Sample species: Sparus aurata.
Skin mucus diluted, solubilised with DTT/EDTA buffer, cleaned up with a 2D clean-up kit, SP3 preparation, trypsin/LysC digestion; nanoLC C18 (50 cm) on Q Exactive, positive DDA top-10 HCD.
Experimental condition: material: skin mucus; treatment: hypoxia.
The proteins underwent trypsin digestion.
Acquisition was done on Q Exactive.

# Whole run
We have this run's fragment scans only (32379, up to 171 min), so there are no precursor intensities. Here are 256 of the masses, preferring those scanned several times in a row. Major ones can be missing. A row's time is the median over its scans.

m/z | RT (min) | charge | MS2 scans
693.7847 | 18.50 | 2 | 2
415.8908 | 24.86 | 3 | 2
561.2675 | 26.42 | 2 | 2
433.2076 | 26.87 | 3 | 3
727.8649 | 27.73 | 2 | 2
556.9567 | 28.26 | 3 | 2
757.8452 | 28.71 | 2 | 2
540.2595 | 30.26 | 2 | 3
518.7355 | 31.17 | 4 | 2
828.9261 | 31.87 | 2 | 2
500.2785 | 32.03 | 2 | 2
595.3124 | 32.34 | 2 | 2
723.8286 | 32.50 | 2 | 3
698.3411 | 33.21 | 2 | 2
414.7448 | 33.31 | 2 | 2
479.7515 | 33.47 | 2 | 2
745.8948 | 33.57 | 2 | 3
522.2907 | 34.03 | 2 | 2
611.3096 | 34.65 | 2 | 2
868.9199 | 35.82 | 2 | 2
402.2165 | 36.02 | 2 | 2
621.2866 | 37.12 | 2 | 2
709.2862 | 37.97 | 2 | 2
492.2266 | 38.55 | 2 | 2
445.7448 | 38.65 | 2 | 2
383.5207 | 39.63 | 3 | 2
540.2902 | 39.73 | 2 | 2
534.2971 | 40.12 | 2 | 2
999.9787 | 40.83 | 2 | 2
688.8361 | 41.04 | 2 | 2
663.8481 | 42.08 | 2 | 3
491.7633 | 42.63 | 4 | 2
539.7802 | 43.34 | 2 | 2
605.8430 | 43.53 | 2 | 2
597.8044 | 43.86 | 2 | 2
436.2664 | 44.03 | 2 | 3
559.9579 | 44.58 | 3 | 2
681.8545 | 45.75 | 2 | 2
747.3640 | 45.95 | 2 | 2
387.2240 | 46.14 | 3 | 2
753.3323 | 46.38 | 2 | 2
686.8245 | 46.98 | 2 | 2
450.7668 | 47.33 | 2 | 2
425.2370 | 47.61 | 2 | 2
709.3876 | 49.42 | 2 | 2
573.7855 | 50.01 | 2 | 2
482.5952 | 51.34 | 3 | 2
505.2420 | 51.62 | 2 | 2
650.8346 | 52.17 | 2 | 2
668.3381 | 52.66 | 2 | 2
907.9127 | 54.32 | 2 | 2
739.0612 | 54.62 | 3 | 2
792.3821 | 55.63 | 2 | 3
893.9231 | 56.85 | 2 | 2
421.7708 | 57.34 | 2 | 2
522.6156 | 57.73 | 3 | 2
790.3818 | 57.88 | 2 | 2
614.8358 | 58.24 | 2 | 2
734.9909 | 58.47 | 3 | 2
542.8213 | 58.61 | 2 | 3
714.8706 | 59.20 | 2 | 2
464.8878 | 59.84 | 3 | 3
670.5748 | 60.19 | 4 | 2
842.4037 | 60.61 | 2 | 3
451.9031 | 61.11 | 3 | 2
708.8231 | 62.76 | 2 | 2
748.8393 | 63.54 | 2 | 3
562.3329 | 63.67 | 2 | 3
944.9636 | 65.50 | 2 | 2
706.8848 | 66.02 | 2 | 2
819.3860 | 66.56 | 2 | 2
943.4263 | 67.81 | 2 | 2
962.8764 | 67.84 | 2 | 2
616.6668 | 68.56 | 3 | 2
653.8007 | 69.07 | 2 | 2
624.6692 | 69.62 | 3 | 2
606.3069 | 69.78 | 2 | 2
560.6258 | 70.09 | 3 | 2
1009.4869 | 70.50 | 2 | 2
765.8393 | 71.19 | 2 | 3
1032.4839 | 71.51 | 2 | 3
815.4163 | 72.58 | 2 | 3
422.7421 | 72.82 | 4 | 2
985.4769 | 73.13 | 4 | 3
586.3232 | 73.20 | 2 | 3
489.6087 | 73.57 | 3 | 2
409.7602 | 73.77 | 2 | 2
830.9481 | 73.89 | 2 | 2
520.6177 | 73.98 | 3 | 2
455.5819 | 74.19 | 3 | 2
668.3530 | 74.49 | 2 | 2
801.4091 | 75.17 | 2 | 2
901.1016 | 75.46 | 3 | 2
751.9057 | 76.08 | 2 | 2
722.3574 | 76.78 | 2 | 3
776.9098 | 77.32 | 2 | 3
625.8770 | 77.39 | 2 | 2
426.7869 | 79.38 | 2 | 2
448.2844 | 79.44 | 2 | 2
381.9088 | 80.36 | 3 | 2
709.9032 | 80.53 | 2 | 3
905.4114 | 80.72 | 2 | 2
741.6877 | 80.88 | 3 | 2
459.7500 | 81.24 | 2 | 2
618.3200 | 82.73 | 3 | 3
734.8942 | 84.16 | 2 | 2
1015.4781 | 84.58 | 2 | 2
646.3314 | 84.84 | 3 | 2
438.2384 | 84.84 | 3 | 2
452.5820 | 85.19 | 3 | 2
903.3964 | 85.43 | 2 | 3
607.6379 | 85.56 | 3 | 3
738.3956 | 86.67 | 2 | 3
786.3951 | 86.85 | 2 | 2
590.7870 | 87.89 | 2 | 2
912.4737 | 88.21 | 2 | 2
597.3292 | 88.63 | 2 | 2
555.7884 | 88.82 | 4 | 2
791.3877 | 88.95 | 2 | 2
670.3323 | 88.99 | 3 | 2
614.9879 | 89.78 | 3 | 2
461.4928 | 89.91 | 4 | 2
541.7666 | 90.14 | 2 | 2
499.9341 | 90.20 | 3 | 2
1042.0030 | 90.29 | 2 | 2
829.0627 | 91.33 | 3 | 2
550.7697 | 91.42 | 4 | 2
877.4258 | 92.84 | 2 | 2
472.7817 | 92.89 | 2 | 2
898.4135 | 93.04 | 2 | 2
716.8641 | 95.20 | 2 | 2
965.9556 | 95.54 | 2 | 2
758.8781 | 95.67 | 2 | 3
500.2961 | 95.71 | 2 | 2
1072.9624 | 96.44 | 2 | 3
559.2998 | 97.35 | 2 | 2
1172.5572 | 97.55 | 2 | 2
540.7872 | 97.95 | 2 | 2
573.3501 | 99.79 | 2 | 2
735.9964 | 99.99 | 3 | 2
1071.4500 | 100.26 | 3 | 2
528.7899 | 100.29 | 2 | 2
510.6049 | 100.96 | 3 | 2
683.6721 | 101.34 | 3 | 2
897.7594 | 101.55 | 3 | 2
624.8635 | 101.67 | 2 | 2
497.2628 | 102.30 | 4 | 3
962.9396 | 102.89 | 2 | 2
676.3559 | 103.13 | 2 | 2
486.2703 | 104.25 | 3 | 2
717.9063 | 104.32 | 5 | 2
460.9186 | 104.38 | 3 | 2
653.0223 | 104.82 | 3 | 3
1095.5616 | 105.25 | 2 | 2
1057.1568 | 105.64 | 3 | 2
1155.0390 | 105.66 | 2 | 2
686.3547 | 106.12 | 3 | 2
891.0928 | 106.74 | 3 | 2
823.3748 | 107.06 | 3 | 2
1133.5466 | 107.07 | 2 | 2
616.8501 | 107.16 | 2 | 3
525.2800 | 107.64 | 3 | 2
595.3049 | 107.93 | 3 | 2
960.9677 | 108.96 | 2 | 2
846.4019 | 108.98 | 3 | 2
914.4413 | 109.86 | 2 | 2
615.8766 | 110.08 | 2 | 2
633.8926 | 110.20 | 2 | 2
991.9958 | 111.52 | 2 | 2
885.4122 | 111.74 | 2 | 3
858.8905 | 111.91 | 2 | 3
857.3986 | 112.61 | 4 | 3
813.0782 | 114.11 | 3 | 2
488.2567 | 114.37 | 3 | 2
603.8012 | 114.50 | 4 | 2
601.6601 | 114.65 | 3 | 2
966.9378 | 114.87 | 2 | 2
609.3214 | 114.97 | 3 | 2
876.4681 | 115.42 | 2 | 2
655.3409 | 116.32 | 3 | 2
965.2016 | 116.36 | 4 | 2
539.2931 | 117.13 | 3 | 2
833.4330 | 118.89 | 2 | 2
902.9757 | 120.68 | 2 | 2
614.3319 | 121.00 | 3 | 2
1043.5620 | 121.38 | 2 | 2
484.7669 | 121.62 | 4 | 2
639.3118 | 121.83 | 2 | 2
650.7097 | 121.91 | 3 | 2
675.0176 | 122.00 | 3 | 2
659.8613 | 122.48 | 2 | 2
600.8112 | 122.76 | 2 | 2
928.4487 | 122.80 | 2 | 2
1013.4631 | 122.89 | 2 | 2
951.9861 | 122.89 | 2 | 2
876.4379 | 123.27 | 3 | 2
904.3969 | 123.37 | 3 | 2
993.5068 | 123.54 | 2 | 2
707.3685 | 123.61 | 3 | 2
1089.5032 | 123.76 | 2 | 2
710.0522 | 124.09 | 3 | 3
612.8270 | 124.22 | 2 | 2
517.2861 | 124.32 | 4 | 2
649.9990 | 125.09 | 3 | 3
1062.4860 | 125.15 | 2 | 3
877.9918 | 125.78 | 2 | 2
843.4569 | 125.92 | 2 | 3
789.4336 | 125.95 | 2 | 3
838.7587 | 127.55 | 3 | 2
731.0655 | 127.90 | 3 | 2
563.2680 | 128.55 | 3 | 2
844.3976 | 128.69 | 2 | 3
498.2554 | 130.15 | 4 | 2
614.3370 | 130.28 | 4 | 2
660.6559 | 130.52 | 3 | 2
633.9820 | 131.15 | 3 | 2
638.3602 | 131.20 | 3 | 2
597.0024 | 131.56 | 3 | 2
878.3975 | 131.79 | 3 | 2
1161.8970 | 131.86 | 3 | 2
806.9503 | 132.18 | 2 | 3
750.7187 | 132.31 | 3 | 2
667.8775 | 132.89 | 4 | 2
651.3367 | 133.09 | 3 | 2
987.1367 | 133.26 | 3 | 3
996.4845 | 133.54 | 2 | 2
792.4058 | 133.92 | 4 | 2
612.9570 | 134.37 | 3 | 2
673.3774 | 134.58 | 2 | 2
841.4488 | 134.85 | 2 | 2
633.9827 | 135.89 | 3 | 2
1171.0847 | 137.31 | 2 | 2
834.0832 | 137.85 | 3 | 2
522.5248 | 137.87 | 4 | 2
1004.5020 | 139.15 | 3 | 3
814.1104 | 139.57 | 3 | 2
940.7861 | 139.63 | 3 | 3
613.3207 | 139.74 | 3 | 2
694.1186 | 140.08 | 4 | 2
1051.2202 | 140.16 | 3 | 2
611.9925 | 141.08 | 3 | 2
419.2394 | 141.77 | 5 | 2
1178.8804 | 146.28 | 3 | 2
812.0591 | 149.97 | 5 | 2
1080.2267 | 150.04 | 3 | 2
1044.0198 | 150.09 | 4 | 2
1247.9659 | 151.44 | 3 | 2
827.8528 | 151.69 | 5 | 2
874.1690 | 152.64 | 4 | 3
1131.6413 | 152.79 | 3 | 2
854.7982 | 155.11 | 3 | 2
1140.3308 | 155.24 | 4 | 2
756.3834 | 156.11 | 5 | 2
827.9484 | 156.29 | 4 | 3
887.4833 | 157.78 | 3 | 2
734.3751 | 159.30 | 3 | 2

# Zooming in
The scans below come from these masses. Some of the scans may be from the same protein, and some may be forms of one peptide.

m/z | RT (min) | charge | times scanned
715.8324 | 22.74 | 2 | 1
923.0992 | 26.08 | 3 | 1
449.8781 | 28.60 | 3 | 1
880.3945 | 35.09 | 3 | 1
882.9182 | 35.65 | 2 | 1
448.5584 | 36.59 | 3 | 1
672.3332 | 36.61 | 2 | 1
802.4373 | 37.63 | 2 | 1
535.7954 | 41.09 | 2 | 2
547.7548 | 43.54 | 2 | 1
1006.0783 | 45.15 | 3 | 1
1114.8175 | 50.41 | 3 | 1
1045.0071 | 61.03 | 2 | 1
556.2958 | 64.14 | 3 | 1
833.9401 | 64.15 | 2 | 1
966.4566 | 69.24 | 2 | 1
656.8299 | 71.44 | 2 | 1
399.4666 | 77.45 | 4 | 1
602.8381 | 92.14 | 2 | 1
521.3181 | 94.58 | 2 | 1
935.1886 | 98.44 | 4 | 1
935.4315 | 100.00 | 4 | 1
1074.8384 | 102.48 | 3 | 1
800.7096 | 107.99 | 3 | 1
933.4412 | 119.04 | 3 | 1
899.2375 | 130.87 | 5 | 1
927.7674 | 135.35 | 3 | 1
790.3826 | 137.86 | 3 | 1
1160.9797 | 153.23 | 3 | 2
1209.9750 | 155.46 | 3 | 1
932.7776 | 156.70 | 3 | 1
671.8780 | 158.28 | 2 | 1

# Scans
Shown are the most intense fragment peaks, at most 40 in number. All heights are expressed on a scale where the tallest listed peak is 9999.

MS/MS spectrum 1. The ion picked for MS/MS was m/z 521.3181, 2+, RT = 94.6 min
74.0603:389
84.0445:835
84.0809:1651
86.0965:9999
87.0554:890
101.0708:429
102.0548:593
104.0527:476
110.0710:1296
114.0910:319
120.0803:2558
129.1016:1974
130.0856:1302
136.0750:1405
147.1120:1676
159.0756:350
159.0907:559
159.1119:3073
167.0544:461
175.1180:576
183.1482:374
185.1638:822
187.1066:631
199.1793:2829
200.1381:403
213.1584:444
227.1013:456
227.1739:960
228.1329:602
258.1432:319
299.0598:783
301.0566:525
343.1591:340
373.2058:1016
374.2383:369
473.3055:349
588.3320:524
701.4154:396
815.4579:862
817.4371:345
ID: LLNIDVNLK (0.99)
Protein: Serine peptidase inhibitor, Kunitz type 1 b (LOC115573527, A0A671TUN6)
Identified fragments: 84.0809: imm K-NH3; 86.0965: imm L/I; 87.0554: imm N; 129.1016: y1-H2O; 130.0856: y1-NH3; 147.1120: y1; 199.1793: a2; 200.1381: LN-CO internal; 227.1739: b2; 228.1329: LN internal; 343.1591: NID internal; 374.2383: y3; 473.3055: y4; 588.3320: y5; 701.4154: y6; 815.4579: y7

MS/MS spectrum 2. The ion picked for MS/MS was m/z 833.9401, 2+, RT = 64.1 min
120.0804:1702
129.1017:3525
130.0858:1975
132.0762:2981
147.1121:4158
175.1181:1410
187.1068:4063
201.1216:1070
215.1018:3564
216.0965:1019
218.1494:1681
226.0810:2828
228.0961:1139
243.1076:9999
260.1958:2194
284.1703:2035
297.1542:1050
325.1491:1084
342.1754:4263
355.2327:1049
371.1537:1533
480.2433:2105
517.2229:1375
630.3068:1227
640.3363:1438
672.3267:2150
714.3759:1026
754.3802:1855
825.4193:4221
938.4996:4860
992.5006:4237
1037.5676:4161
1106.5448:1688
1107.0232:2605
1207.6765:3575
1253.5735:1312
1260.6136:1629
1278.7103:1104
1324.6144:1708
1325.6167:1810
ID: DVSSAGLVIANHQDIK (0.99)
Protein: Spectrin beta chain (SPTBN2, A0A671YL46)
Identified fragments: 129.1017: y1-H2O; 130.0858: y1-NH3; 147.1121: y1; 187.1068: a2; 215.1018: b2; 216.0965: SAG internal; 260.1958: y2; 371.1537: b4-H2O; 517.2229: b6; 630.3068: b7; 640.3363: y5; 754.3802: y6; 825.4193: y7; 938.4996: y8; 1037.5676: y9; 1207.6765: y11; 1278.7103: y12

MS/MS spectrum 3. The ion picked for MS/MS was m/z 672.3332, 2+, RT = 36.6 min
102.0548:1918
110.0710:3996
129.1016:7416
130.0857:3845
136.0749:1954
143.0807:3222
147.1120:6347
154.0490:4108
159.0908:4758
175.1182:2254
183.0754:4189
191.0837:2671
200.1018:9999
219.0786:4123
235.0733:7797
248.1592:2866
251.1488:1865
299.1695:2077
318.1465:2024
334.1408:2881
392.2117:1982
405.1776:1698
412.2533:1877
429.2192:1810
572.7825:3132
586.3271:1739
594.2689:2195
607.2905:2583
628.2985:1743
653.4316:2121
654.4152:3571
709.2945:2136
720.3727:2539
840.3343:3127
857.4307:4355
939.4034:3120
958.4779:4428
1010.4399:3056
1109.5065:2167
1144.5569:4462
ID: AQWTHLEETTK (0.99)
Protein: Spectrin beta chain (SPTBN2, A0A671YL46)
Identified fragments: 102.0548: imm E; 110.0710: imm H; 129.1016: y1-H2O; 130.0857: y1-NH3; 147.1120: y1; 159.0908: imm W; 183.0754: b2-NH3; 200.1018: b2; 248.1592: y2; 251.1488: HL internal; 429.2192: y7 2+; 572.7825: y9 2+; 607.2905: y5; 628.2985: y10-NH3 2+; 720.3727: y6; 857.4307: y7; 958.4779: y8; 1144.5569: y9
Likely also present: SM[Oxidation]VAVMDSDSTGK [z=2] - 235.0733: b2; 334.1408: b3; 392.2117: y4; 405.1776: b4; 594.2689: y6; 709.2945: y7; 840.3343: y8; 939.4034: y9; 1010.4399: y10; 1109.5065: y11

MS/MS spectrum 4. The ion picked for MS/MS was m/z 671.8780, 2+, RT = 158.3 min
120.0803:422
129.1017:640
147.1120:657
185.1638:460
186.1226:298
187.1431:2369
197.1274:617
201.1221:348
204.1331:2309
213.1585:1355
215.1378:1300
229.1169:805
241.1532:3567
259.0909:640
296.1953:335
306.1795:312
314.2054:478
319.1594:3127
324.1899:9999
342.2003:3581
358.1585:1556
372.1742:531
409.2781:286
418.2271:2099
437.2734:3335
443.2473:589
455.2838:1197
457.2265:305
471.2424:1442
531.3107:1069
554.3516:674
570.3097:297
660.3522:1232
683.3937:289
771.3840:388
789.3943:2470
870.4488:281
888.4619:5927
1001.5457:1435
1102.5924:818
ID: unidentified

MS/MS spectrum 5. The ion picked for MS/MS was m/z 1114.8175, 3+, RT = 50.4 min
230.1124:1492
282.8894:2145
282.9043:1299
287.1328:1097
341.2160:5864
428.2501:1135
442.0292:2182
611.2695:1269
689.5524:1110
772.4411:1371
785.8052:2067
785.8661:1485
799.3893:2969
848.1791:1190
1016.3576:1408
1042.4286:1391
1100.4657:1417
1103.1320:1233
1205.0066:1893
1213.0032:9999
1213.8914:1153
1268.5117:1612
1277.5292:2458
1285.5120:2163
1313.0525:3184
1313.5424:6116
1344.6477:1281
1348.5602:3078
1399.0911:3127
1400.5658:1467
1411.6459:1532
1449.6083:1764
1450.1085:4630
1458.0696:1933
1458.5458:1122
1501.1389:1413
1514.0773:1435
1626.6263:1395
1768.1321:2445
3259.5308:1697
ID: SAANTTTAAEPEDQWDEDNRPEDEQNSPPK (0.90)
Protein: PDS5 cohesin associated factor B (PDS5B, A0A671XSJ4)
Identified fragments: 230.1124: b3; 287.1328: ANT internal; 341.2160: y3; 428.2501: y4; 799.3893: y7; 1213.0032: y20 2+; 1268.5117: y21-H2O 2+; 1277.5292: y21 2+; 1313.0525: y22 2+; 1348.5602: y23 2+; 1399.0911: y24 2+; 1449.6083: y25 2+; 1450.1085: y25 2+ iso1

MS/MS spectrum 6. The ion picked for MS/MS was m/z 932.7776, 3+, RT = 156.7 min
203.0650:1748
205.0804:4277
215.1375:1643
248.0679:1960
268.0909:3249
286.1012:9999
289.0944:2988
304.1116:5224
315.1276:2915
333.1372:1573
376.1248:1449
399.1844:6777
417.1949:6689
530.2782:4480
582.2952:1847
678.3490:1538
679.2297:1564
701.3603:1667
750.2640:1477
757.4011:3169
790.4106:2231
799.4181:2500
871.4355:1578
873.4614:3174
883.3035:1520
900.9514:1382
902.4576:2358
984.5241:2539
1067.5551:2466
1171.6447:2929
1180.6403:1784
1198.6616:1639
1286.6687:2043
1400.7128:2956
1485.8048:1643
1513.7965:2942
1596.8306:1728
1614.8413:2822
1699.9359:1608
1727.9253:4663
ID: unknown

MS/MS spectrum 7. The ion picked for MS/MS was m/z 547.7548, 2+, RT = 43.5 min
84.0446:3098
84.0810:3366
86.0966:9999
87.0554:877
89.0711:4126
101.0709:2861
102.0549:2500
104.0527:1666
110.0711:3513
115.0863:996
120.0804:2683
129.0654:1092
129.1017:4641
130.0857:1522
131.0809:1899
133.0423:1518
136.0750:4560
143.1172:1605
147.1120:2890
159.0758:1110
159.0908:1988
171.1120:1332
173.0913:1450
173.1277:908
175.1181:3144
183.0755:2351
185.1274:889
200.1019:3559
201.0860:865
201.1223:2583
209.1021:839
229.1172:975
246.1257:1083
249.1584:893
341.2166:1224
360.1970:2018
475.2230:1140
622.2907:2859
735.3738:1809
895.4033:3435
ID: AQC[Carbamidomethyl]LFDANR (0.99)
Protein: Spectrin beta chain (SPTBN2, A0A671YL46)
Identified fragments: 84.0446: imm Q-NH3; 86.0966: imm L/I; 87.0554: imm N; 101.0709: imm Q; 120.0804: imm F; 133.0423: imm C(cam); 175.1181: y1; 183.0755: b2-NH3; 200.1019: b2; 360.1970: y3; 475.2230: y4; 622.2907: y5; 735.3738: y6; 895.4033: y7

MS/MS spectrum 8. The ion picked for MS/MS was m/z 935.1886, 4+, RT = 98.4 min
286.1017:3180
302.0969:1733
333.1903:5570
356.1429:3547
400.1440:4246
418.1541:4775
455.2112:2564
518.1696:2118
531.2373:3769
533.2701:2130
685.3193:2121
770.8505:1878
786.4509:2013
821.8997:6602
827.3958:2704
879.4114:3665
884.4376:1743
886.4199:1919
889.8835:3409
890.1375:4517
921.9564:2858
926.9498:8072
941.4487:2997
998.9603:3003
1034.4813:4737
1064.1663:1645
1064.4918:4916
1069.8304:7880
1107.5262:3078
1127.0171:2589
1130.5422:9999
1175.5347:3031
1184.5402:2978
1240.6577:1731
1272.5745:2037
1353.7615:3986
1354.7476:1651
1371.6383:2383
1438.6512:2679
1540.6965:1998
ID: DTSNIGQERVDGVNGQADDLIESGHPENASVAEWK (0.90)
Protein: Spectrin beta chain (SPTBN2, A0A671YL46)
Identified fragments: 286.1017: b3-H2O; 302.0969: ADD internal; 333.1903: y2; 400.1440: b4-H2O; 418.1541: b4; 531.2373: b5; 533.2701: y4; 770.8505: y14 2+; 827.3958: y15 2+; 941.4487: y17 2+; 998.9603: y18 2+; 1034.4813: y19 2+; 1069.8304: y30 3+; 1107.5262: y31 3+; 1127.0171: y21 2+; 1130.5422: y10; 1175.5347: y22-NH3 2+; 1272.5745: b12; 1371.6383: b13; 1540.6965: y14

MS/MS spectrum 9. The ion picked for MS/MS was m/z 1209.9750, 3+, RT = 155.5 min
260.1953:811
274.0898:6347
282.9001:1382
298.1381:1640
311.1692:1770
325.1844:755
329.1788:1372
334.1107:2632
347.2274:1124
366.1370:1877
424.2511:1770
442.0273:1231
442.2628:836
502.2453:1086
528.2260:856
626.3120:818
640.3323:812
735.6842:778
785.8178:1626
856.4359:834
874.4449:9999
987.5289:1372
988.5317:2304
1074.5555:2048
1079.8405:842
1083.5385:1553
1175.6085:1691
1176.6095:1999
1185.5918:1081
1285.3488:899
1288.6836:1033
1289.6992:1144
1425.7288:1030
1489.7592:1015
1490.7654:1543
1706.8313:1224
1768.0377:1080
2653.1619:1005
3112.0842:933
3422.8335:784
ID: LQSLPAEVGC[Carbamidomethyl]LSGLVTLALSENSLTSLPDSLDSLK (0.90)
Protein: Leucine-rich repeat protein SHOC-2 (SHOC2, A0A671VR39)
Identified fragments: 260.1953: y2; 298.1381: PAE internal; 311.1692: b3-H2O; 329.1788: b3; 347.2274: y3; 424.2511: b4-H2O; 442.2628: b4; 528.2260: PDSLD internal; 856.4359: y8-H2O; 874.4449: y8; 987.5289: y9; 1074.5555: y10; 1175.6085: y11; 1176.6095: y11 iso1; 1288.6836: y12; 1425.7288: b14; 1489.7592: y14; 1490.7654: y14 iso1

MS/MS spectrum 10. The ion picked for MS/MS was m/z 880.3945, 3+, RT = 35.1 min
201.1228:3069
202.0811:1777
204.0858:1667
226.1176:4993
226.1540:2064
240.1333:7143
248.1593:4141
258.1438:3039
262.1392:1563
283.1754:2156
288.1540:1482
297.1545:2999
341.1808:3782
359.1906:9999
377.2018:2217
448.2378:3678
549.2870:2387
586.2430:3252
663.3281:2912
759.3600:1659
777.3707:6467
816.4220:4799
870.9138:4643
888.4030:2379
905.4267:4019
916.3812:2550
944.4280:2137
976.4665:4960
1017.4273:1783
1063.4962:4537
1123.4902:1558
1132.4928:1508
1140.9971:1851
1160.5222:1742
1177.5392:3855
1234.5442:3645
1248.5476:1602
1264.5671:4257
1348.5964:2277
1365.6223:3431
ID: ASVTPQASSDMAQTSNSAQNNTAETK (0.90)
Protein: 1-phosphatidylinositol 4,5-bisphosphate phosphodiesterase (PLCB4, A0A671TWL8)
Identified fragments: 201.1228: VT internal; 202.0811: SN internal; 226.1176: PQ internal; 240.1333: b3-H2O; 248.1593: y2; 258.1438: b3; 288.1540: SVT internal; 297.1545: PQA internal; 341.1808: b4-H2O; 359.1906: b4; 377.2018: y3; 448.2378: y4; 549.2870: y5; 586.2430: PQASSD internal; 663.3281: y6; 759.3600: y7-H2O; 777.3707: y7; 888.4030: y8-NH3; 905.4267: y8; 944.4280: b10; 976.4665: y9; 1063.4962: y10; 1132.4928: y22-NH3 2+; 1140.9971: y22 2+; 1160.5222: y11-NH3; 1177.5392: y11; 1264.5671: y12; 1348.5964: y13-NH3; 1365.6223: y13

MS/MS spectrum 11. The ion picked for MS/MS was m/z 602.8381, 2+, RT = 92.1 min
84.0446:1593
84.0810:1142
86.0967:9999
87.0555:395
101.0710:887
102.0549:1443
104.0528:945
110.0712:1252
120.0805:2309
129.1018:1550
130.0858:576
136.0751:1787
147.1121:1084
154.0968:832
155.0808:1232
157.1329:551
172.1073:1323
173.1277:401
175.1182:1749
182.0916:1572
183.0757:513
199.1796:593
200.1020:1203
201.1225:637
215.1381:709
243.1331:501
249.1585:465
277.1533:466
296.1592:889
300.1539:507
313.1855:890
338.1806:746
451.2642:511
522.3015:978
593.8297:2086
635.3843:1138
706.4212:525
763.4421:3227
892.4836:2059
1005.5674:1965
ID: QALEGALALYR (0.99)
Protein: Spectrin beta chain (SPTBN2, A0A671YL46)
Identified fragments: 84.0446: imm E-H2O; 86.0967: imm L/I; 101.0710: a1; 102.0549: imm E; 136.0751: imm Y; 172.1073: a2; 175.1182: y1; 182.0916: b2-H2O; 183.0757: b2-NH3; 200.1020: b2; 215.1381: LE-CO internal; 243.1331: LE internal; 249.1585: LY-CO internal; 277.1533: LY internal; 296.1592: b3-NH3; 300.1539: LEG internal; 313.1855: b3; 338.1806: y2; 451.2642: y3; 522.3015: y4; 593.8297: precursor-H2O 2+; 635.3843: y5; 706.4212: y6; 763.4421: y7; 892.4836: y8; 1005.5674: y9

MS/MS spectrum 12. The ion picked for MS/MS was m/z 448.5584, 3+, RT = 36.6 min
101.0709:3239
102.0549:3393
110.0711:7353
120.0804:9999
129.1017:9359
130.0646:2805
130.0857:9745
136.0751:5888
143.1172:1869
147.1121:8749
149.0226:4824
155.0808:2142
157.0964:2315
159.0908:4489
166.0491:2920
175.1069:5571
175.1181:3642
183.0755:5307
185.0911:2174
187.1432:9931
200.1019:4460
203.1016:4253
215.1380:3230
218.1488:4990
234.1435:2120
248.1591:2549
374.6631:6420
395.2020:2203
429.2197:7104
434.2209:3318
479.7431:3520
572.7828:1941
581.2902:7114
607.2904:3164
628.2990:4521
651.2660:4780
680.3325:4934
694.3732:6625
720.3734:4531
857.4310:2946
The same neutral mass as scan 3, in a different charge state and at about the same time. Recurring here: scan 3's b2, y1, y2, y5, y6, y7, y7 2+ and y9 2+.
ID: AQWTHLEETTK (0.99)
Protein: Spectrin beta chain (SPTBN2, A0A671YL46)
Identified fragments: 101.0709: imm Q; 102.0549: imm E; 110.0711: imm H; 129.1017: y1-H2O; 130.0857: y1-NH3; 147.1121: y1; 159.0908: imm W; 175.1069: y3 2+; 183.0755: b2-NH3; 200.1019: b2; 248.1591: y2; 429.2197: y7 2+; 479.7431: y8 2+; 572.7828: y9 2+; 607.2904: y5; 628.2990: y10-NH3 2+; 720.3734: y6; 857.4310: y7

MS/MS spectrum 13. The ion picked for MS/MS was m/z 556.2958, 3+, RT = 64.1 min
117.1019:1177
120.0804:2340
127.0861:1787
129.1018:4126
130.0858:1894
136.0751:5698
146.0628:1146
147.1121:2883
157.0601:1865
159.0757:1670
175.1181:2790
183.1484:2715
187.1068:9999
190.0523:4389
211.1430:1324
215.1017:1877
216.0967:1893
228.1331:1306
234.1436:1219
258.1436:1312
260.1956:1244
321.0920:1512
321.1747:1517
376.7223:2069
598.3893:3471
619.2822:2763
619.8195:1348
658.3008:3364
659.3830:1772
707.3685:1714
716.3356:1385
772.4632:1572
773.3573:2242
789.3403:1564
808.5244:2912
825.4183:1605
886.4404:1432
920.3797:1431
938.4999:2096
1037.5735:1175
The same neutral mass as scan 2, at another charge and at about the same time. Recurring here: scan 2's b2, y1, y2, y7, y8 and y9.
ID: DVSSAGLVIANHQDIK (0.90)
Protein: Spectrin beta chain (SPTBN2, A0A671YL46)
Identified fragments: 129.1018: y1-H2O; 130.0858: y1-NH3; 147.1121: y1; 187.1068: a2; 215.1017: b2; 216.0967: SAG internal; 260.1956: y2; 825.4183: y7; 938.4999: y8; 1037.5735: y9

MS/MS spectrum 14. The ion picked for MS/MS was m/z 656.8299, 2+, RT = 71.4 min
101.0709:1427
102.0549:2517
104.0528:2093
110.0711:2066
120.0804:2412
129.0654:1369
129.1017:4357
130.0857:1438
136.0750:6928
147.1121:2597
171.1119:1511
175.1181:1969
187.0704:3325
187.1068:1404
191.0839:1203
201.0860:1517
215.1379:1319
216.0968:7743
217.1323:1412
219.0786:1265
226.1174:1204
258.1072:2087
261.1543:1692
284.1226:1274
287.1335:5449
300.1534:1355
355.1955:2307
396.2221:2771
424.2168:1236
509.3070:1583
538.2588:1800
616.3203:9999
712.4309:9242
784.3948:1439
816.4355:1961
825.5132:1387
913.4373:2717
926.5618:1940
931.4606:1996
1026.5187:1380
ID: TNAIEFVNYNK (0.99)
Protein: 1-phosphatidylinositol 4,5-bisphosphate phosphodiesterase (PLCB4, A0A671TWL8)
Identified fragments: 102.0549: imm E; 120.0804: imm F; 129.1017: y1-H2O; 130.0857: y1-NH3; 136.0750: imm Y; 147.1121: y1; 216.0968: b2; 261.1543: y2; 287.1335: b3; 424.2168: y3; 538.2588: y4; 784.3948: y6; 913.4373: y7; 1026.5187: y8
Likely also present: ADAETLPAVQIGK [z=2] - 187.0704: b2; 258.1072: b3; 712.4309: y7; 825.5132: y8; 926.5618: y9

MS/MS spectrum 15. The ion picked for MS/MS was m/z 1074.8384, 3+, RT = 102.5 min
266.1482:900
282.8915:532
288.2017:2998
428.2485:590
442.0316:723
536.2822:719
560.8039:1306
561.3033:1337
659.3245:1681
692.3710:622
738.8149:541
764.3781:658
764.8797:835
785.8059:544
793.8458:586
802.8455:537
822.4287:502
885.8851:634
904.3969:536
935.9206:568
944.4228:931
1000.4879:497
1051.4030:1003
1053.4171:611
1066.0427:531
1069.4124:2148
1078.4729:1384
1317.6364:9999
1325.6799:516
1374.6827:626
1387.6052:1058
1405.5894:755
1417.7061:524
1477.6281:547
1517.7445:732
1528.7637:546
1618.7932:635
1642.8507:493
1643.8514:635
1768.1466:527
ID: GQEHTGGEEGSPPAAAQTTVPGIENDAFADIR (0.90)
Protein: Mitochondrial ribosomal protein S30 (MRPS30, A0A671UH34)
Identified fragments: 266.1482: PPA internal; 288.2017: y2; 536.2822: PPAAAQ internal; 659.3245: y12 2+; 692.3710: y6; 738.8149: b16 2+; 793.8458: b17-H2O 2+; 802.8455: b17 2+; 944.4228: b20-H2O 2+; 1051.4030: b11-H2O; 1069.4124: b11; 1317.6364: y12; 1405.5894: b15; 1517.7445: y14; 1618.7932: y15

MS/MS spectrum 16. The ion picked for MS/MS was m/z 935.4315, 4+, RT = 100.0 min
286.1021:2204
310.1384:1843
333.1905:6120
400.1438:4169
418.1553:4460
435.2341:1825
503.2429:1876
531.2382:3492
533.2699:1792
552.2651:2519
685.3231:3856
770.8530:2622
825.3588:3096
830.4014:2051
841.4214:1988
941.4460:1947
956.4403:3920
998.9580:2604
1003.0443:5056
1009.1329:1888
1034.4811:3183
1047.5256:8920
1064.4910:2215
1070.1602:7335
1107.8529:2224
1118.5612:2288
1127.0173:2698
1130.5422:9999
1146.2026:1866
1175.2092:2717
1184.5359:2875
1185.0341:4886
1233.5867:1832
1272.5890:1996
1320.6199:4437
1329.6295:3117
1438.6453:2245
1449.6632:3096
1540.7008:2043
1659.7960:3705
Compared with scan 8, this peptide measures about 0.97 Da heavier. The peaks in common include that scan's y4, y10, y14, y14 2+, y17 2+, y18 2+, y19 2+ and y21 2+. Moved by the same mass, divided by the ion's charge: scan 8's y30 3+ to 1070.1602, y31 3+ to 1107.8529.
ID: DTSNIGQERVDGVN[Deamidated]GQADDLIESGHPENASVAEWK (0.85) or other (0.15)
Protein: Spectrin beta chain (SPTBN2, A0A671YL46)
Identified fragments: 286.1021: b3-H2O; 333.1905: y2; 400.1438: b4-H2O; 418.1553: b4; 503.2429: a5; 531.2382: b5; 533.2699: y4; 770.8530: y14 2+; 941.4460: y17 2+; 998.9580: y18 2+; 1034.4811: y19 2+; 1070.1602: y30 3+; 1107.8529: y31 3+; 1127.0173: y21 2+; 1130.5422: y10; 1184.5359: y22 2+; 1185.0341: y22 2+ iso1; 1540.7008: y14

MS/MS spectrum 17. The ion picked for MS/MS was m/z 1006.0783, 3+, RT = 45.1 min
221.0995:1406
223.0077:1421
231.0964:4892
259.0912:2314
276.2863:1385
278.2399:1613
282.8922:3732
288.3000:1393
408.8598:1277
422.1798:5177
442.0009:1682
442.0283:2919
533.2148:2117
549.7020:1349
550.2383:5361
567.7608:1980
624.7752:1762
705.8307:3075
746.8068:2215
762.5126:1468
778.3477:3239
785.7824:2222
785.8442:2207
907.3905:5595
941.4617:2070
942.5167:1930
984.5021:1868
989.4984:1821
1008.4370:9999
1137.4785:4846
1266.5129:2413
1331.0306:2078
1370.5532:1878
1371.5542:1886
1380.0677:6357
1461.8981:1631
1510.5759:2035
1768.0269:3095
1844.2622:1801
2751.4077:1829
ID: unassigned

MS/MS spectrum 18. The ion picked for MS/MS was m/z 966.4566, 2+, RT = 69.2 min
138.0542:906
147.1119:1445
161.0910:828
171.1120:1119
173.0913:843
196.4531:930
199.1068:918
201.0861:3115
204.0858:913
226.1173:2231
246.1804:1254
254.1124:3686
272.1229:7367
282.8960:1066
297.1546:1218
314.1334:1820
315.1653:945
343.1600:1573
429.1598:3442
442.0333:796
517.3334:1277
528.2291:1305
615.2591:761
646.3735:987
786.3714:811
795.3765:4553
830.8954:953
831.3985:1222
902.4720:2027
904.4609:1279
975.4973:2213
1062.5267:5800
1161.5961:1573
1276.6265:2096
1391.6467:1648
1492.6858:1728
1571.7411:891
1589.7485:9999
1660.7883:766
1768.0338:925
ID: EAAAPTDDVSAEEETGLVK (0.99)
Protein: NAD-dependent protein deacylase sirtuin-6 (SIRT6, A0A671WZQ4)
Identified fragments: 147.1119: y1; 171.1120: GL internal; 173.0913: a2; 199.1068: PT internal; 201.0861: b2; 246.1804: y2; 254.1124: b3-H2O; 272.1229: b3; 314.1334: PTD internal; 315.1653: a4; 343.1600: b4; 429.1598: PTDD internal; 517.3334: y5; 528.2291: PTDDV internal; 615.2591: PTDDVS internal; 646.3735: y6; 786.3714: y15-H2O 2+; 795.3765: y15 2+; 830.8954: y16 2+; 831.3985: y16 2+ iso1; 904.4609: y8; 975.4973: y9; 1062.5267: y10; 1161.5961: y11; 1276.6265: y12; 1391.6467: y13; 1492.6858: y14; 1571.7411: y15-H2O; 1589.7485: y15; 1660.7883: y16

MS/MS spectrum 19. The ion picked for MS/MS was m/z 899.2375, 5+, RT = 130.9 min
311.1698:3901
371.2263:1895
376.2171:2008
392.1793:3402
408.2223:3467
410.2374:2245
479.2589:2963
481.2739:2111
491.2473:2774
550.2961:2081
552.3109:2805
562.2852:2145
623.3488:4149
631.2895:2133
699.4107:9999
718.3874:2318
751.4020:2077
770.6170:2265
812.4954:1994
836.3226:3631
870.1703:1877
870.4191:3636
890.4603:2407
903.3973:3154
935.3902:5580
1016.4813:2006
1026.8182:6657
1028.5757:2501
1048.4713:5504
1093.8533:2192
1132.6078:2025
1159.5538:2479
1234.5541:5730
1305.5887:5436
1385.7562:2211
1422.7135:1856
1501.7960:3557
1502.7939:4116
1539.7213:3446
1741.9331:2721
ID: TQTAVASEDIPTSLPEAESLLAQHESIKNEVDNYKEDYEK (0.60) or other (0.40)
Protein: Spectrin beta chain (SPTBN2, A0A671YL46), if the peptide is right
Identified fragments: 903.3973: b9; 1016.4813: b10; 1026.8182: y26 3+; 1159.5538: y30 3+; 1539.7213: y26 2+

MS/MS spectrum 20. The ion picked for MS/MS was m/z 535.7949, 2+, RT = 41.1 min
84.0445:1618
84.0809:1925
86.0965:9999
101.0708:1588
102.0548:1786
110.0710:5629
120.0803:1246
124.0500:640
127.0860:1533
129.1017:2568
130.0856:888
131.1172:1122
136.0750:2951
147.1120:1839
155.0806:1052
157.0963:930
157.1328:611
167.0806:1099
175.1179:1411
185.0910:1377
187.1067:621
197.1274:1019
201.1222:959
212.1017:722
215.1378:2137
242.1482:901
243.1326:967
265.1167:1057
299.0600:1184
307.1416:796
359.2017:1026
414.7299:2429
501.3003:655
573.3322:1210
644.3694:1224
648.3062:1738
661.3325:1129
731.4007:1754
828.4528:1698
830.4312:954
ID: LEPSATLPSR (0.99)
Protein: Spectrin beta chain (SPTBN2, A0A671YL46)
Identified fragments: 84.0445: imm E-H2O; 86.0965: imm L/I; 102.0548: imm E; 175.1179: y1; 215.1378: a2; 243.1326: b2; 359.2017: y3; 414.7299: y8 2+; 573.3322: y5; 644.3694: y6; 731.4007: y7; 828.4528: y8

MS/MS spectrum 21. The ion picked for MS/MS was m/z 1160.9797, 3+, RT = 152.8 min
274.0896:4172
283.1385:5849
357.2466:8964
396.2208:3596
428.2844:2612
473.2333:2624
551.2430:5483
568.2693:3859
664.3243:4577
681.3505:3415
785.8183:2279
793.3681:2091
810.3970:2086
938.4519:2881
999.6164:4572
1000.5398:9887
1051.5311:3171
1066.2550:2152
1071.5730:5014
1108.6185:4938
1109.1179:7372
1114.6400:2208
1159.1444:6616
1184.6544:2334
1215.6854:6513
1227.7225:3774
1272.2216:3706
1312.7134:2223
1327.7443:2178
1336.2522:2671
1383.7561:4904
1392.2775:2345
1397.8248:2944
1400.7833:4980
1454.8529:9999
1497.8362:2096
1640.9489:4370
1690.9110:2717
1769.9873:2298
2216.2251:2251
ID: GLDPANLEQLITPLTTLGHLAQLAPEQFAAPLK (0.90)
Protein: PDS5 cohesin associated factor B (PDS5B, A0A671XSJ4)
Identified fragments: 283.1385: PAN internal; 357.2466: y3; 396.2208: PANL internal; 428.2844: y4; 551.2430: b6-NH3; 568.2693: b6; 664.3243: b7-NH3; 681.3505: b7; 793.3681: b8-NH3; 810.3970: b8; 938.4519: b9; 1000.5398: y9; 1051.5311: b10; 1071.5730: y10; 1108.6185: y21 2+; 1109.1179: y21 2+ iso1; 1159.1444: y22 2+; 1184.6544: y11; 1215.6854: y23 2+; 1272.2216: y24 2+; 1312.7134: y12; 1327.7443: y25-NH3 2+; 1336.2522: y25 2+; 1383.7561: y13; 1392.2775: y26-NH3 2+; 1400.7833: y26 2+; 1690.9110: y16; 2216.2251: y21

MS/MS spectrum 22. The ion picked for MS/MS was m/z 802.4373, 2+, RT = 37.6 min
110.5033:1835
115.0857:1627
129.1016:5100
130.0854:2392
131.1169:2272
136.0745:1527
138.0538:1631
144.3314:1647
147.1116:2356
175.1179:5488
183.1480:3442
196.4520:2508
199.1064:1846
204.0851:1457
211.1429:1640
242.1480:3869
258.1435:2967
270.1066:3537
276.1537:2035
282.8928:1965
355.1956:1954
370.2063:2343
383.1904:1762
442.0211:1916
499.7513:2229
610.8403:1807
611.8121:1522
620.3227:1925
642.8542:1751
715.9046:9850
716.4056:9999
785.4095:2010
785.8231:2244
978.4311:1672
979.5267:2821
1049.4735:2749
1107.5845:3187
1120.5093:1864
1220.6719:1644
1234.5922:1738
ID: no confident match

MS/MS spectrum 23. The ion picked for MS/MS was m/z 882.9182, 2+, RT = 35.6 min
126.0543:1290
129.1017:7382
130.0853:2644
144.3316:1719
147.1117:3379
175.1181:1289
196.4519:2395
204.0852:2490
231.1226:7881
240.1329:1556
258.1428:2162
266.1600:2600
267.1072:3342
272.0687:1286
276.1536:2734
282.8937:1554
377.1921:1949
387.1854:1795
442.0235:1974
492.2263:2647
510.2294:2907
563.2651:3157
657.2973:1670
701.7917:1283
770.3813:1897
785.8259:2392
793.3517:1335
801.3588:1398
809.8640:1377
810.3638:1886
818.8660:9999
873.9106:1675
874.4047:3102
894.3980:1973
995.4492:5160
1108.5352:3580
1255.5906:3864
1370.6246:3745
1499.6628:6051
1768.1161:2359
ID: KHEDFLTTTEASEEK (0.99)
Protein: Spectrin beta chain (SPTBN2, A0A671YL46)
Identified fragments: 129.1017: y1-H2O; 130.0853: y1-NH3; 147.1117: y1; 258.1428: y2-H2O; 266.1600: b2; 267.1072: HE internal; 276.1536: y2; 377.1921: b3-H2O; 387.1854: y3-H2O; 492.2263: y4; 510.2294: b4; 563.2651: y5; 657.2973: b5; 770.3813: b6; 793.3517: y7; 801.3588: b14-NH3 2+; 809.8640: b14 2+; 810.3638: y14-NH3 2+; 818.8660: y14 2+; 873.9106: precursor-H2O 2+; 874.4047: precursor-NH3 2+; 894.3980: y8; 995.4492: y9; 1108.5352: y10; 1255.5906: y11; 1370.6246: y12; 1499.6628: y13

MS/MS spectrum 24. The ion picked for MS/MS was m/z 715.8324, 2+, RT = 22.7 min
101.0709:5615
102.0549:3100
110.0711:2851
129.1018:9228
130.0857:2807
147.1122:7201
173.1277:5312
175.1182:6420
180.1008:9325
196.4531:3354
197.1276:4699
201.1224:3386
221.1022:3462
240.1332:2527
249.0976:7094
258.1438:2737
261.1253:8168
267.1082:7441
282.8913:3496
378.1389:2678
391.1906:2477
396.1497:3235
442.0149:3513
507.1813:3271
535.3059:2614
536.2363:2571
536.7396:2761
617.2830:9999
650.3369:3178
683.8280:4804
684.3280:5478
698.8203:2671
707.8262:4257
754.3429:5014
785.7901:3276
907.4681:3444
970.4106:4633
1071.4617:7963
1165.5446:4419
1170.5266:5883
ID: LM[Oxidation]VTSEHPESER (0.99)
Protein: Spectrin beta chain (SPTBN2, A0A671YL46)
Identified fragments: 102.0549: imm E; 110.0711: imm H; 175.1182: y1; 197.1276: b2-CH4SO; 261.1253: b2; 391.1906: y3; 536.2363: y9 2+; 536.7396: y9 2+ iso1; 617.2830: y5; 683.8280: precursor-CH4SO 2+; 684.3280: precursor-CH4SO 2+ iso1; 754.3429: y6; 970.4106: y8; 1071.4617: y9; 1170.5266: y10

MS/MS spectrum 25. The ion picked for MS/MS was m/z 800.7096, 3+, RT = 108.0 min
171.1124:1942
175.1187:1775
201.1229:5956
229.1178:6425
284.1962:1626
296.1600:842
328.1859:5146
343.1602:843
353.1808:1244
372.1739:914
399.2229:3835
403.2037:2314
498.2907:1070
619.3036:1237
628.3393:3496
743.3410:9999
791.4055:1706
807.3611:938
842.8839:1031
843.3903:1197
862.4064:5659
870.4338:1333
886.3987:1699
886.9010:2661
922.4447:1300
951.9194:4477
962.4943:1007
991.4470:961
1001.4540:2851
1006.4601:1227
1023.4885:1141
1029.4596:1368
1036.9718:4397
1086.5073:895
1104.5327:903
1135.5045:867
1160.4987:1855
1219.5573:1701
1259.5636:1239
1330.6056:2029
ID: DLVAVMSAVRDGQEADPQDNNR (0.90)
Protein: Leukotriene A(4) hydrolase (LTA4H, A0A671UCF5)
Identified fragments: 171.1124: VA internal; 175.1187: y1; 201.1229: a2; 229.1178: b2; 284.1962: LVA internal; 328.1859: b3; 372.1739: y6 2+; 399.2229: b4; 403.2037: y3; 498.2907: b5; 743.3410: y6; 807.3611: y14 2+; 842.8839: y15 2+; 843.3903: y15 2+ iso1; 886.3987: y16 2+; 886.9010: y16 2+ iso1; 951.9194: y17 2+; 1001.4540: y18 2+; 1036.9718: y19 2+; 1086.5073: y20 2+

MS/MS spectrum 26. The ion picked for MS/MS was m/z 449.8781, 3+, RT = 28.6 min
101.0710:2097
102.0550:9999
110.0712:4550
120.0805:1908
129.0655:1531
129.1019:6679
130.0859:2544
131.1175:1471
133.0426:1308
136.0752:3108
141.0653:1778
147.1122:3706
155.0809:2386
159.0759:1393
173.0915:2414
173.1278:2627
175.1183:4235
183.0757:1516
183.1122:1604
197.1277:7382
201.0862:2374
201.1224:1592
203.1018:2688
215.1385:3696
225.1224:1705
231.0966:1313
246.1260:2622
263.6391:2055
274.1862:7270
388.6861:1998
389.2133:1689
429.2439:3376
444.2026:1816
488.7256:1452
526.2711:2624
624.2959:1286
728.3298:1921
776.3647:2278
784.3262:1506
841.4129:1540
ID: ELEAESYHDVR (0.99)
Protein: Spectrin beta chain (SPTBN2, A0A671YL46)
Identified fragments: 102.0550: a1; 110.0712: imm H; 136.0752: imm Y; 173.0915: EA-CO internal; 175.1183: y1; 183.0757: EA-H2O internal; 201.0862: EA internal; 215.1385: a2; 225.1224: b2-H2O; 263.6391: y4 2+; 274.1862: y2; 388.6861: y6 2+; 389.2133: y3; 444.2026: precursor-NH3 3+; 488.7256: y8 2+; 526.2711: y4; 776.3647: y6

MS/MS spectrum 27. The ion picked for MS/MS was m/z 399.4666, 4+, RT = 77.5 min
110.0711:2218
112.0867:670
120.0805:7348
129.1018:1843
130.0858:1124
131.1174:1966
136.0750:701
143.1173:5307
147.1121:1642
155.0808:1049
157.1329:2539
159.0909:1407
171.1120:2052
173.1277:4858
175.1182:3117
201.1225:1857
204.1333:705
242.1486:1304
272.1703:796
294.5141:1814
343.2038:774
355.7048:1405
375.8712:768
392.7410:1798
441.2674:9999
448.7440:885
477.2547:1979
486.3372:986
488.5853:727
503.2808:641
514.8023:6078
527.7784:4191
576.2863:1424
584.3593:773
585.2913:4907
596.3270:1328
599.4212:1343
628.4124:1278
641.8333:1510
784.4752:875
ID: LQALDTGWHELRR (0.99)
Protein: Spectrin beta chain (SPTBN2, A0A671YL46)
Identified fragments: 110.0711: imm H; 112.0867: imm R-NH3; 159.0909: imm W; 175.1182: y1; 242.1486: b2; 355.7048: y5 2+; 448.7440: y6 2+; 477.2547: y7 2+; 527.7784: y8 2+; 585.2913: y9 2+; 641.8333: y10 2+

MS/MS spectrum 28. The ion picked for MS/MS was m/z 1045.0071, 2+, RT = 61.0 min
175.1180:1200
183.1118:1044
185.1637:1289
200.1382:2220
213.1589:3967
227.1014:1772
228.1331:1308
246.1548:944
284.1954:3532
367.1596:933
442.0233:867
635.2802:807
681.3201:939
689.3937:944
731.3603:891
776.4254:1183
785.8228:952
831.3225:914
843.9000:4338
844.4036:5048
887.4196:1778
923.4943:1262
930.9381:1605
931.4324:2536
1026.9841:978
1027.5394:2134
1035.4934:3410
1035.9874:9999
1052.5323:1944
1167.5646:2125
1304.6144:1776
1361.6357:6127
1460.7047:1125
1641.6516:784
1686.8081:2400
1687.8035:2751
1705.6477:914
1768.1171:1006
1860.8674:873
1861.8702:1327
ID: QVSSPEVGHDEFSTQTLAR isolated at M+1 (0.99)
Protein: Spectrin beta chain (SPTBN2, A0A671YL46)
Identified fragments: 175.1180: y1; 200.1382: a2; 227.1014: PE internal; 228.1331: b2; 246.1548: y2; 635.2802: PEVGHD internal; 681.3201: y12 2+; 689.3937: y6; 776.4254: y7; 843.9000: y15 2+; 844.4036: y15 2+ iso1; 887.4196: y16 2+; 923.4943: y8; 930.9381: y17 2+; 931.4324: y17 2+ iso1; 1035.4934: precursor-H2O 2+; 1035.9874: precursor-NH3 2+; 1052.5323: y9; 1167.5646: y10; 1304.6144: y11; 1361.6357: y12; 1460.7047: y13; 1686.8081: y15; 1687.8035: y15 iso1; 1860.8674: y17; 1861.8702: y17 iso1

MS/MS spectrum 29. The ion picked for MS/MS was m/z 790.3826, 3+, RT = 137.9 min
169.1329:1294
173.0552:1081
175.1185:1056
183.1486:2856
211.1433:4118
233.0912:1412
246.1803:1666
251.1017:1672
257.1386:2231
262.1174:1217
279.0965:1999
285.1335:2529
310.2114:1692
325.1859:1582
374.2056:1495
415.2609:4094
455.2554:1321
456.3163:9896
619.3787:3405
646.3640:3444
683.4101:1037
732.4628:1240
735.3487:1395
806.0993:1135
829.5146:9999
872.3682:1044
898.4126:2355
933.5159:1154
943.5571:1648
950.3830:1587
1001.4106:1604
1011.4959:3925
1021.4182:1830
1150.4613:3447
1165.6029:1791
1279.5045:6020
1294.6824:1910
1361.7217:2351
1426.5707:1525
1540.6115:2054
ID: YDGEAREEAEEFNPLYPLVK (0.99)
Protein: GTPase IMAP family member 4-like (LOC115595766, A0A671XD59)
Identified fragments: 173.0552: DG internal; 183.1486: PL-CO internal; 211.1433: PL internal; 246.1803: y2; 251.1017: a2; 262.1174: FN internal; 279.0965: b2; 310.2114: PLV internal; 325.1859: NPL internal; 374.2056: PLY internal; 415.2609: y7 2+; 456.3163: y4; 619.3787: y5; 683.4101: PLYPLV internal; 732.4628: y6; 829.5146: y7; 943.5571: y8; 950.3830: b8; 1021.4182: b9; 1150.4613: b10; 1279.5045: b11; 1426.5707: b12; 1540.6115: b13

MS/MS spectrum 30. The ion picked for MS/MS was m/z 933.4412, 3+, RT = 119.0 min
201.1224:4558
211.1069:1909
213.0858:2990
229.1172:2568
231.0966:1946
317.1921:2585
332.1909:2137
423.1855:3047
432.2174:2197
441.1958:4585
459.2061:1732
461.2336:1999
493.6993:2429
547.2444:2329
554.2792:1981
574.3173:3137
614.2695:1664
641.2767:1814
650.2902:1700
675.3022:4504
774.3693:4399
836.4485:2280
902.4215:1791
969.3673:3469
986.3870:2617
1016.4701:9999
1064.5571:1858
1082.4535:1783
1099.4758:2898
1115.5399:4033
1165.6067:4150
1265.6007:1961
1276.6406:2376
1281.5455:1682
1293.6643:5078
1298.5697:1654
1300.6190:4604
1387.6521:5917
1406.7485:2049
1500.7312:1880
ID: QHNTFENDIQALSGQVNQVQDDAAR (0.99)
Protein: Spectrin beta chain (SPTBN2, A0A671YL46)
Identified fragments: 201.1224: LS internal; 229.1172: DI internal; 317.1921: y3; 432.2174: y4; 493.6993: b8 2+; 547.2444: y5; 614.2695: b10 2+; 641.2767: b11-NH3 2+; 675.3022: y6; 774.3693: y7; 902.4215: y8; 969.3673: b8-NH3; 986.3870: b8; 1016.4701: y9; 1082.4535: b9-NH3; 1099.4758: b9; 1115.5399: y10; 1281.5455: b11-NH3; 1298.5697: b11; 1300.6190: y12; 1387.6521: y13; 1500.7312: y14

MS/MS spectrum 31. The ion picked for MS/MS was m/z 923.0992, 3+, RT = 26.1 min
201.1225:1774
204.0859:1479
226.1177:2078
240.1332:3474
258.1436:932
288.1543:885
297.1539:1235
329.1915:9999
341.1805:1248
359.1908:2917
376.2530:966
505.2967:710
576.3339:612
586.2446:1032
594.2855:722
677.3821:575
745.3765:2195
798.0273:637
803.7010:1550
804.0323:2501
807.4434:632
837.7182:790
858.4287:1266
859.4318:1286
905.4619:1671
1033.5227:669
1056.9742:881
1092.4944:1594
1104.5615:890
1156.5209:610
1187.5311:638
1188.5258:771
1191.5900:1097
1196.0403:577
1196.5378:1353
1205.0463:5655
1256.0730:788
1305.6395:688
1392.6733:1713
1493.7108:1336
Against scan 10, the neutral mass is about 128.11 Da heavier. Recurring here: scan 10's b3 and b4. Shifted by that mass: that scan's y8 to 1033.5227 (y9 here), y9 to 1104.5615 (y10 here), y10 to 1191.5900 (y11 here), y11 to 1305.6395 (y12 here), y12 to 1392.6733 (y13 here).
ID: ASVTPQASSDMAQTSNSAQNNTAETKK (0.99)
Protein: 1-phosphatidylinositol 4,5-bisphosphate phosphodiesterase (PLCB4, A0A671TWL8)
Identified fragments: 201.1225: VT internal; 226.1177: PQ internal; 240.1332: b3-H2O; 258.1436: b3; 288.1543: SVT internal; 297.1539: PQA internal; 341.1805: b4-H2O; 359.1908: b4; 376.2530: y3; 505.2967: y4; 576.3339: y5; 586.2446: PQASSD internal; 677.3821: y6; 905.4619: y8; 1033.5227: y9; 1056.9742: y20 2+; 1092.4944: y21 2+; 1104.5615: y10; 1156.5209: y22 2+; 1191.5900: y11; 1196.0403: y23-H2O 2+; 1196.5378: y23-NH3 2+; 1205.0463: y23 2+; 1305.6395: y12; 1392.6733: y13; 1493.7108: y14

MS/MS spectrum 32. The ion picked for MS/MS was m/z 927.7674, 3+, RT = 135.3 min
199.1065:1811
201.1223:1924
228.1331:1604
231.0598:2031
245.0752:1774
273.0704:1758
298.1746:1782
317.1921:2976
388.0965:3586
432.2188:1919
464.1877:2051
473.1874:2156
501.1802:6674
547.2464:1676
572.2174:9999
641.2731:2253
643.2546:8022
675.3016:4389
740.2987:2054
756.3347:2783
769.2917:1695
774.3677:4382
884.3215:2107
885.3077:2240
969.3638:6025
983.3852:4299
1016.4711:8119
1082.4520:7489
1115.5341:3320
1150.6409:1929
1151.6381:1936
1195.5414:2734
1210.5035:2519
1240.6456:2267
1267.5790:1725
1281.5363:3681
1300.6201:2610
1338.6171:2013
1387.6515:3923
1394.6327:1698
Relative to scan 30, the neutral mass is about 17.02 Da lighter. Shared peaks include scan 30's y4, y5, y6, y7, y9, y10, y12 and y13. Shifted by that mass: that scan's b8 to 969.3638, b9 to 1082.4520, b11 to 1281.5363.
ID: [Gln->pyro-Glu]-QHNTFENDIQALSGQVNQVQDDAAR (0.99)
Protein: Spectrin beta chain (SPTBN2, A0A671YL46)
Identified fragments: 201.1223: LS internal; 228.1331: QV internal; 231.0598: DD internal; 317.1921: y3; 432.2188: y4; 464.1877: b4; 547.2464: y5; 641.2731: b11 2+; 675.3016: y6; 740.2987: b6; 774.3677: y7; 969.3638: b8; 1016.4711: y9; 1082.4520: b9; 1115.5341: y10; 1210.5035: b10; 1281.5363: b11; 1300.6201: y12; 1387.6515: y13; 1394.6327: b12

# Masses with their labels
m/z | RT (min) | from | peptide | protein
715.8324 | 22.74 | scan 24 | LM[Oxidation]VTSEHPESER | SPTBN2
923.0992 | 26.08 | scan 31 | ASVTPQASSDMAQTSNSAQNNTAETKK | PLCB4
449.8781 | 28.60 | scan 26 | ELEAESYHDVR | SPTBN2
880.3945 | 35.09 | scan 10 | ASVTPQASSDMAQTSNSAQNNTAETK | PLCB4
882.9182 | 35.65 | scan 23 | KHEDFLTTTEASEEK | SPTBN2
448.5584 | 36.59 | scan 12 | AQWTHLEETTK | SPTBN2
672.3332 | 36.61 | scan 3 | AQWTHLEETTK | SPTBN2
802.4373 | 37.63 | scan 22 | unknown | -
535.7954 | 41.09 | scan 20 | LEPSATLPSR | SPTBN2
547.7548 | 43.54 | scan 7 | AQC[Carbamidomethyl]LFDANR | SPTBN2
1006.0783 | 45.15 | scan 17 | unknown | -
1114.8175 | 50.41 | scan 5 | SAANTTTAAEPEDQWDEDNRPEDEQNSPPK | PDS5B
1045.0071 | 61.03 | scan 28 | QVSSPEVGHDEFSTQTLAR isolated at M+1 | SPTBN2
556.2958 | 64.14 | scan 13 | DVSSAGLVIANHQDIK | SPTBN2
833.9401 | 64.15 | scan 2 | DVSSAGLVIANHQDIK | SPTBN2
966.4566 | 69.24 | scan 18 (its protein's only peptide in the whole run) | EAAAPTDDVSAEEETGLVK | SIRT6 (rests on one peptide)
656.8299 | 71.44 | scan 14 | TNAIEFVNYNK | PLCB4
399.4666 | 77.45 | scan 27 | LQALDTGWHELRR | SPTBN2
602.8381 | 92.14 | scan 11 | QALEGALALYR | SPTBN2
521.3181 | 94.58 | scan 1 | LLNIDVNLK | Serine peptidase inhibitor, Kunitz type 1 b (A0A671TUN6)
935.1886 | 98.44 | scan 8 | DTSNIGQERVDGVNGQADDLIESGHPENASVAEWK | SPTBN2
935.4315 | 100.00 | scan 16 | DTSNIGQERVDGVN[Deamidated]GQADDLIESGHPENASVAEWK | SPTBN2
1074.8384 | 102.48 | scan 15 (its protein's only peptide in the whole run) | GQEHTGGEEGSPPAAAQTTVPGIENDAFADIR | MRPS30 (rests on one peptide)
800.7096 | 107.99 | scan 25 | DLVAVMSAVRDGQEADPQDNNR | LTA4H
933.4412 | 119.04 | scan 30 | QHNTFENDIQALSGQVNQVQDDAAR | SPTBN2
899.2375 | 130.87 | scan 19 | TQTAVASEDIPTSLPEAESLLAQHESIKNEVDNYKEDYEK (uncertain) | SPTBN2, if the peptide is right
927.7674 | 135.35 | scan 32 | [Gln->pyro-Glu]-QHNTFENDIQALSGQVNQVQDDAAR | SPTBN2
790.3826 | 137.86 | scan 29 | YDGEAREEAEEFNPLYPLVK | GTPase IMAP family member 4-like (A0A671XD59)
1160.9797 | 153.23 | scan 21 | GLDPANLEQLITPLTTLGHLAQLAPEQFAAPLK | PDS5B
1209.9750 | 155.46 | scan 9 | LQSLPAEVGC[Carbamidomethyl]LSGLVTLALSENSLTSLPDSLDSLK | SHOC2
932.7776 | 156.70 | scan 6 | unknown | -
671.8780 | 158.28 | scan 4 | unknown | -

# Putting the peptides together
- Scans 2, 3, 7, 8, 11, 12, 13, 16, 20, 23, 24, 26, 27, 28, 30 and 32: 12 peptides of Spectrin beta chain (SPTBN2, A0A671YL46). These scans cover residues 490-500, 727-737, 769-787, 846-856, 1147-1159, 1213-1227, 1376-1384, 1659-1670, 1748-1782, 1847-1871, 1944-1959 and 2197-2206 of its 2377 residues. Scan 19 may belong here too.
- Scans 5 and 21: 2 peptides of PDS5 cohesin associated factor B (PDS5B, A0A671XSJ4). These scans cover residues 754-786 and 1226-1255 of its 1406 residues.
- Scans 10, 14 and 31: 3 peptides of 1-phosphatidylinositol 4,5-bisphosphate phosphodiesterase (PLCB4, A0A671TWL8). These scans cover residues 660-670 and 939-965 of its 1277 residues.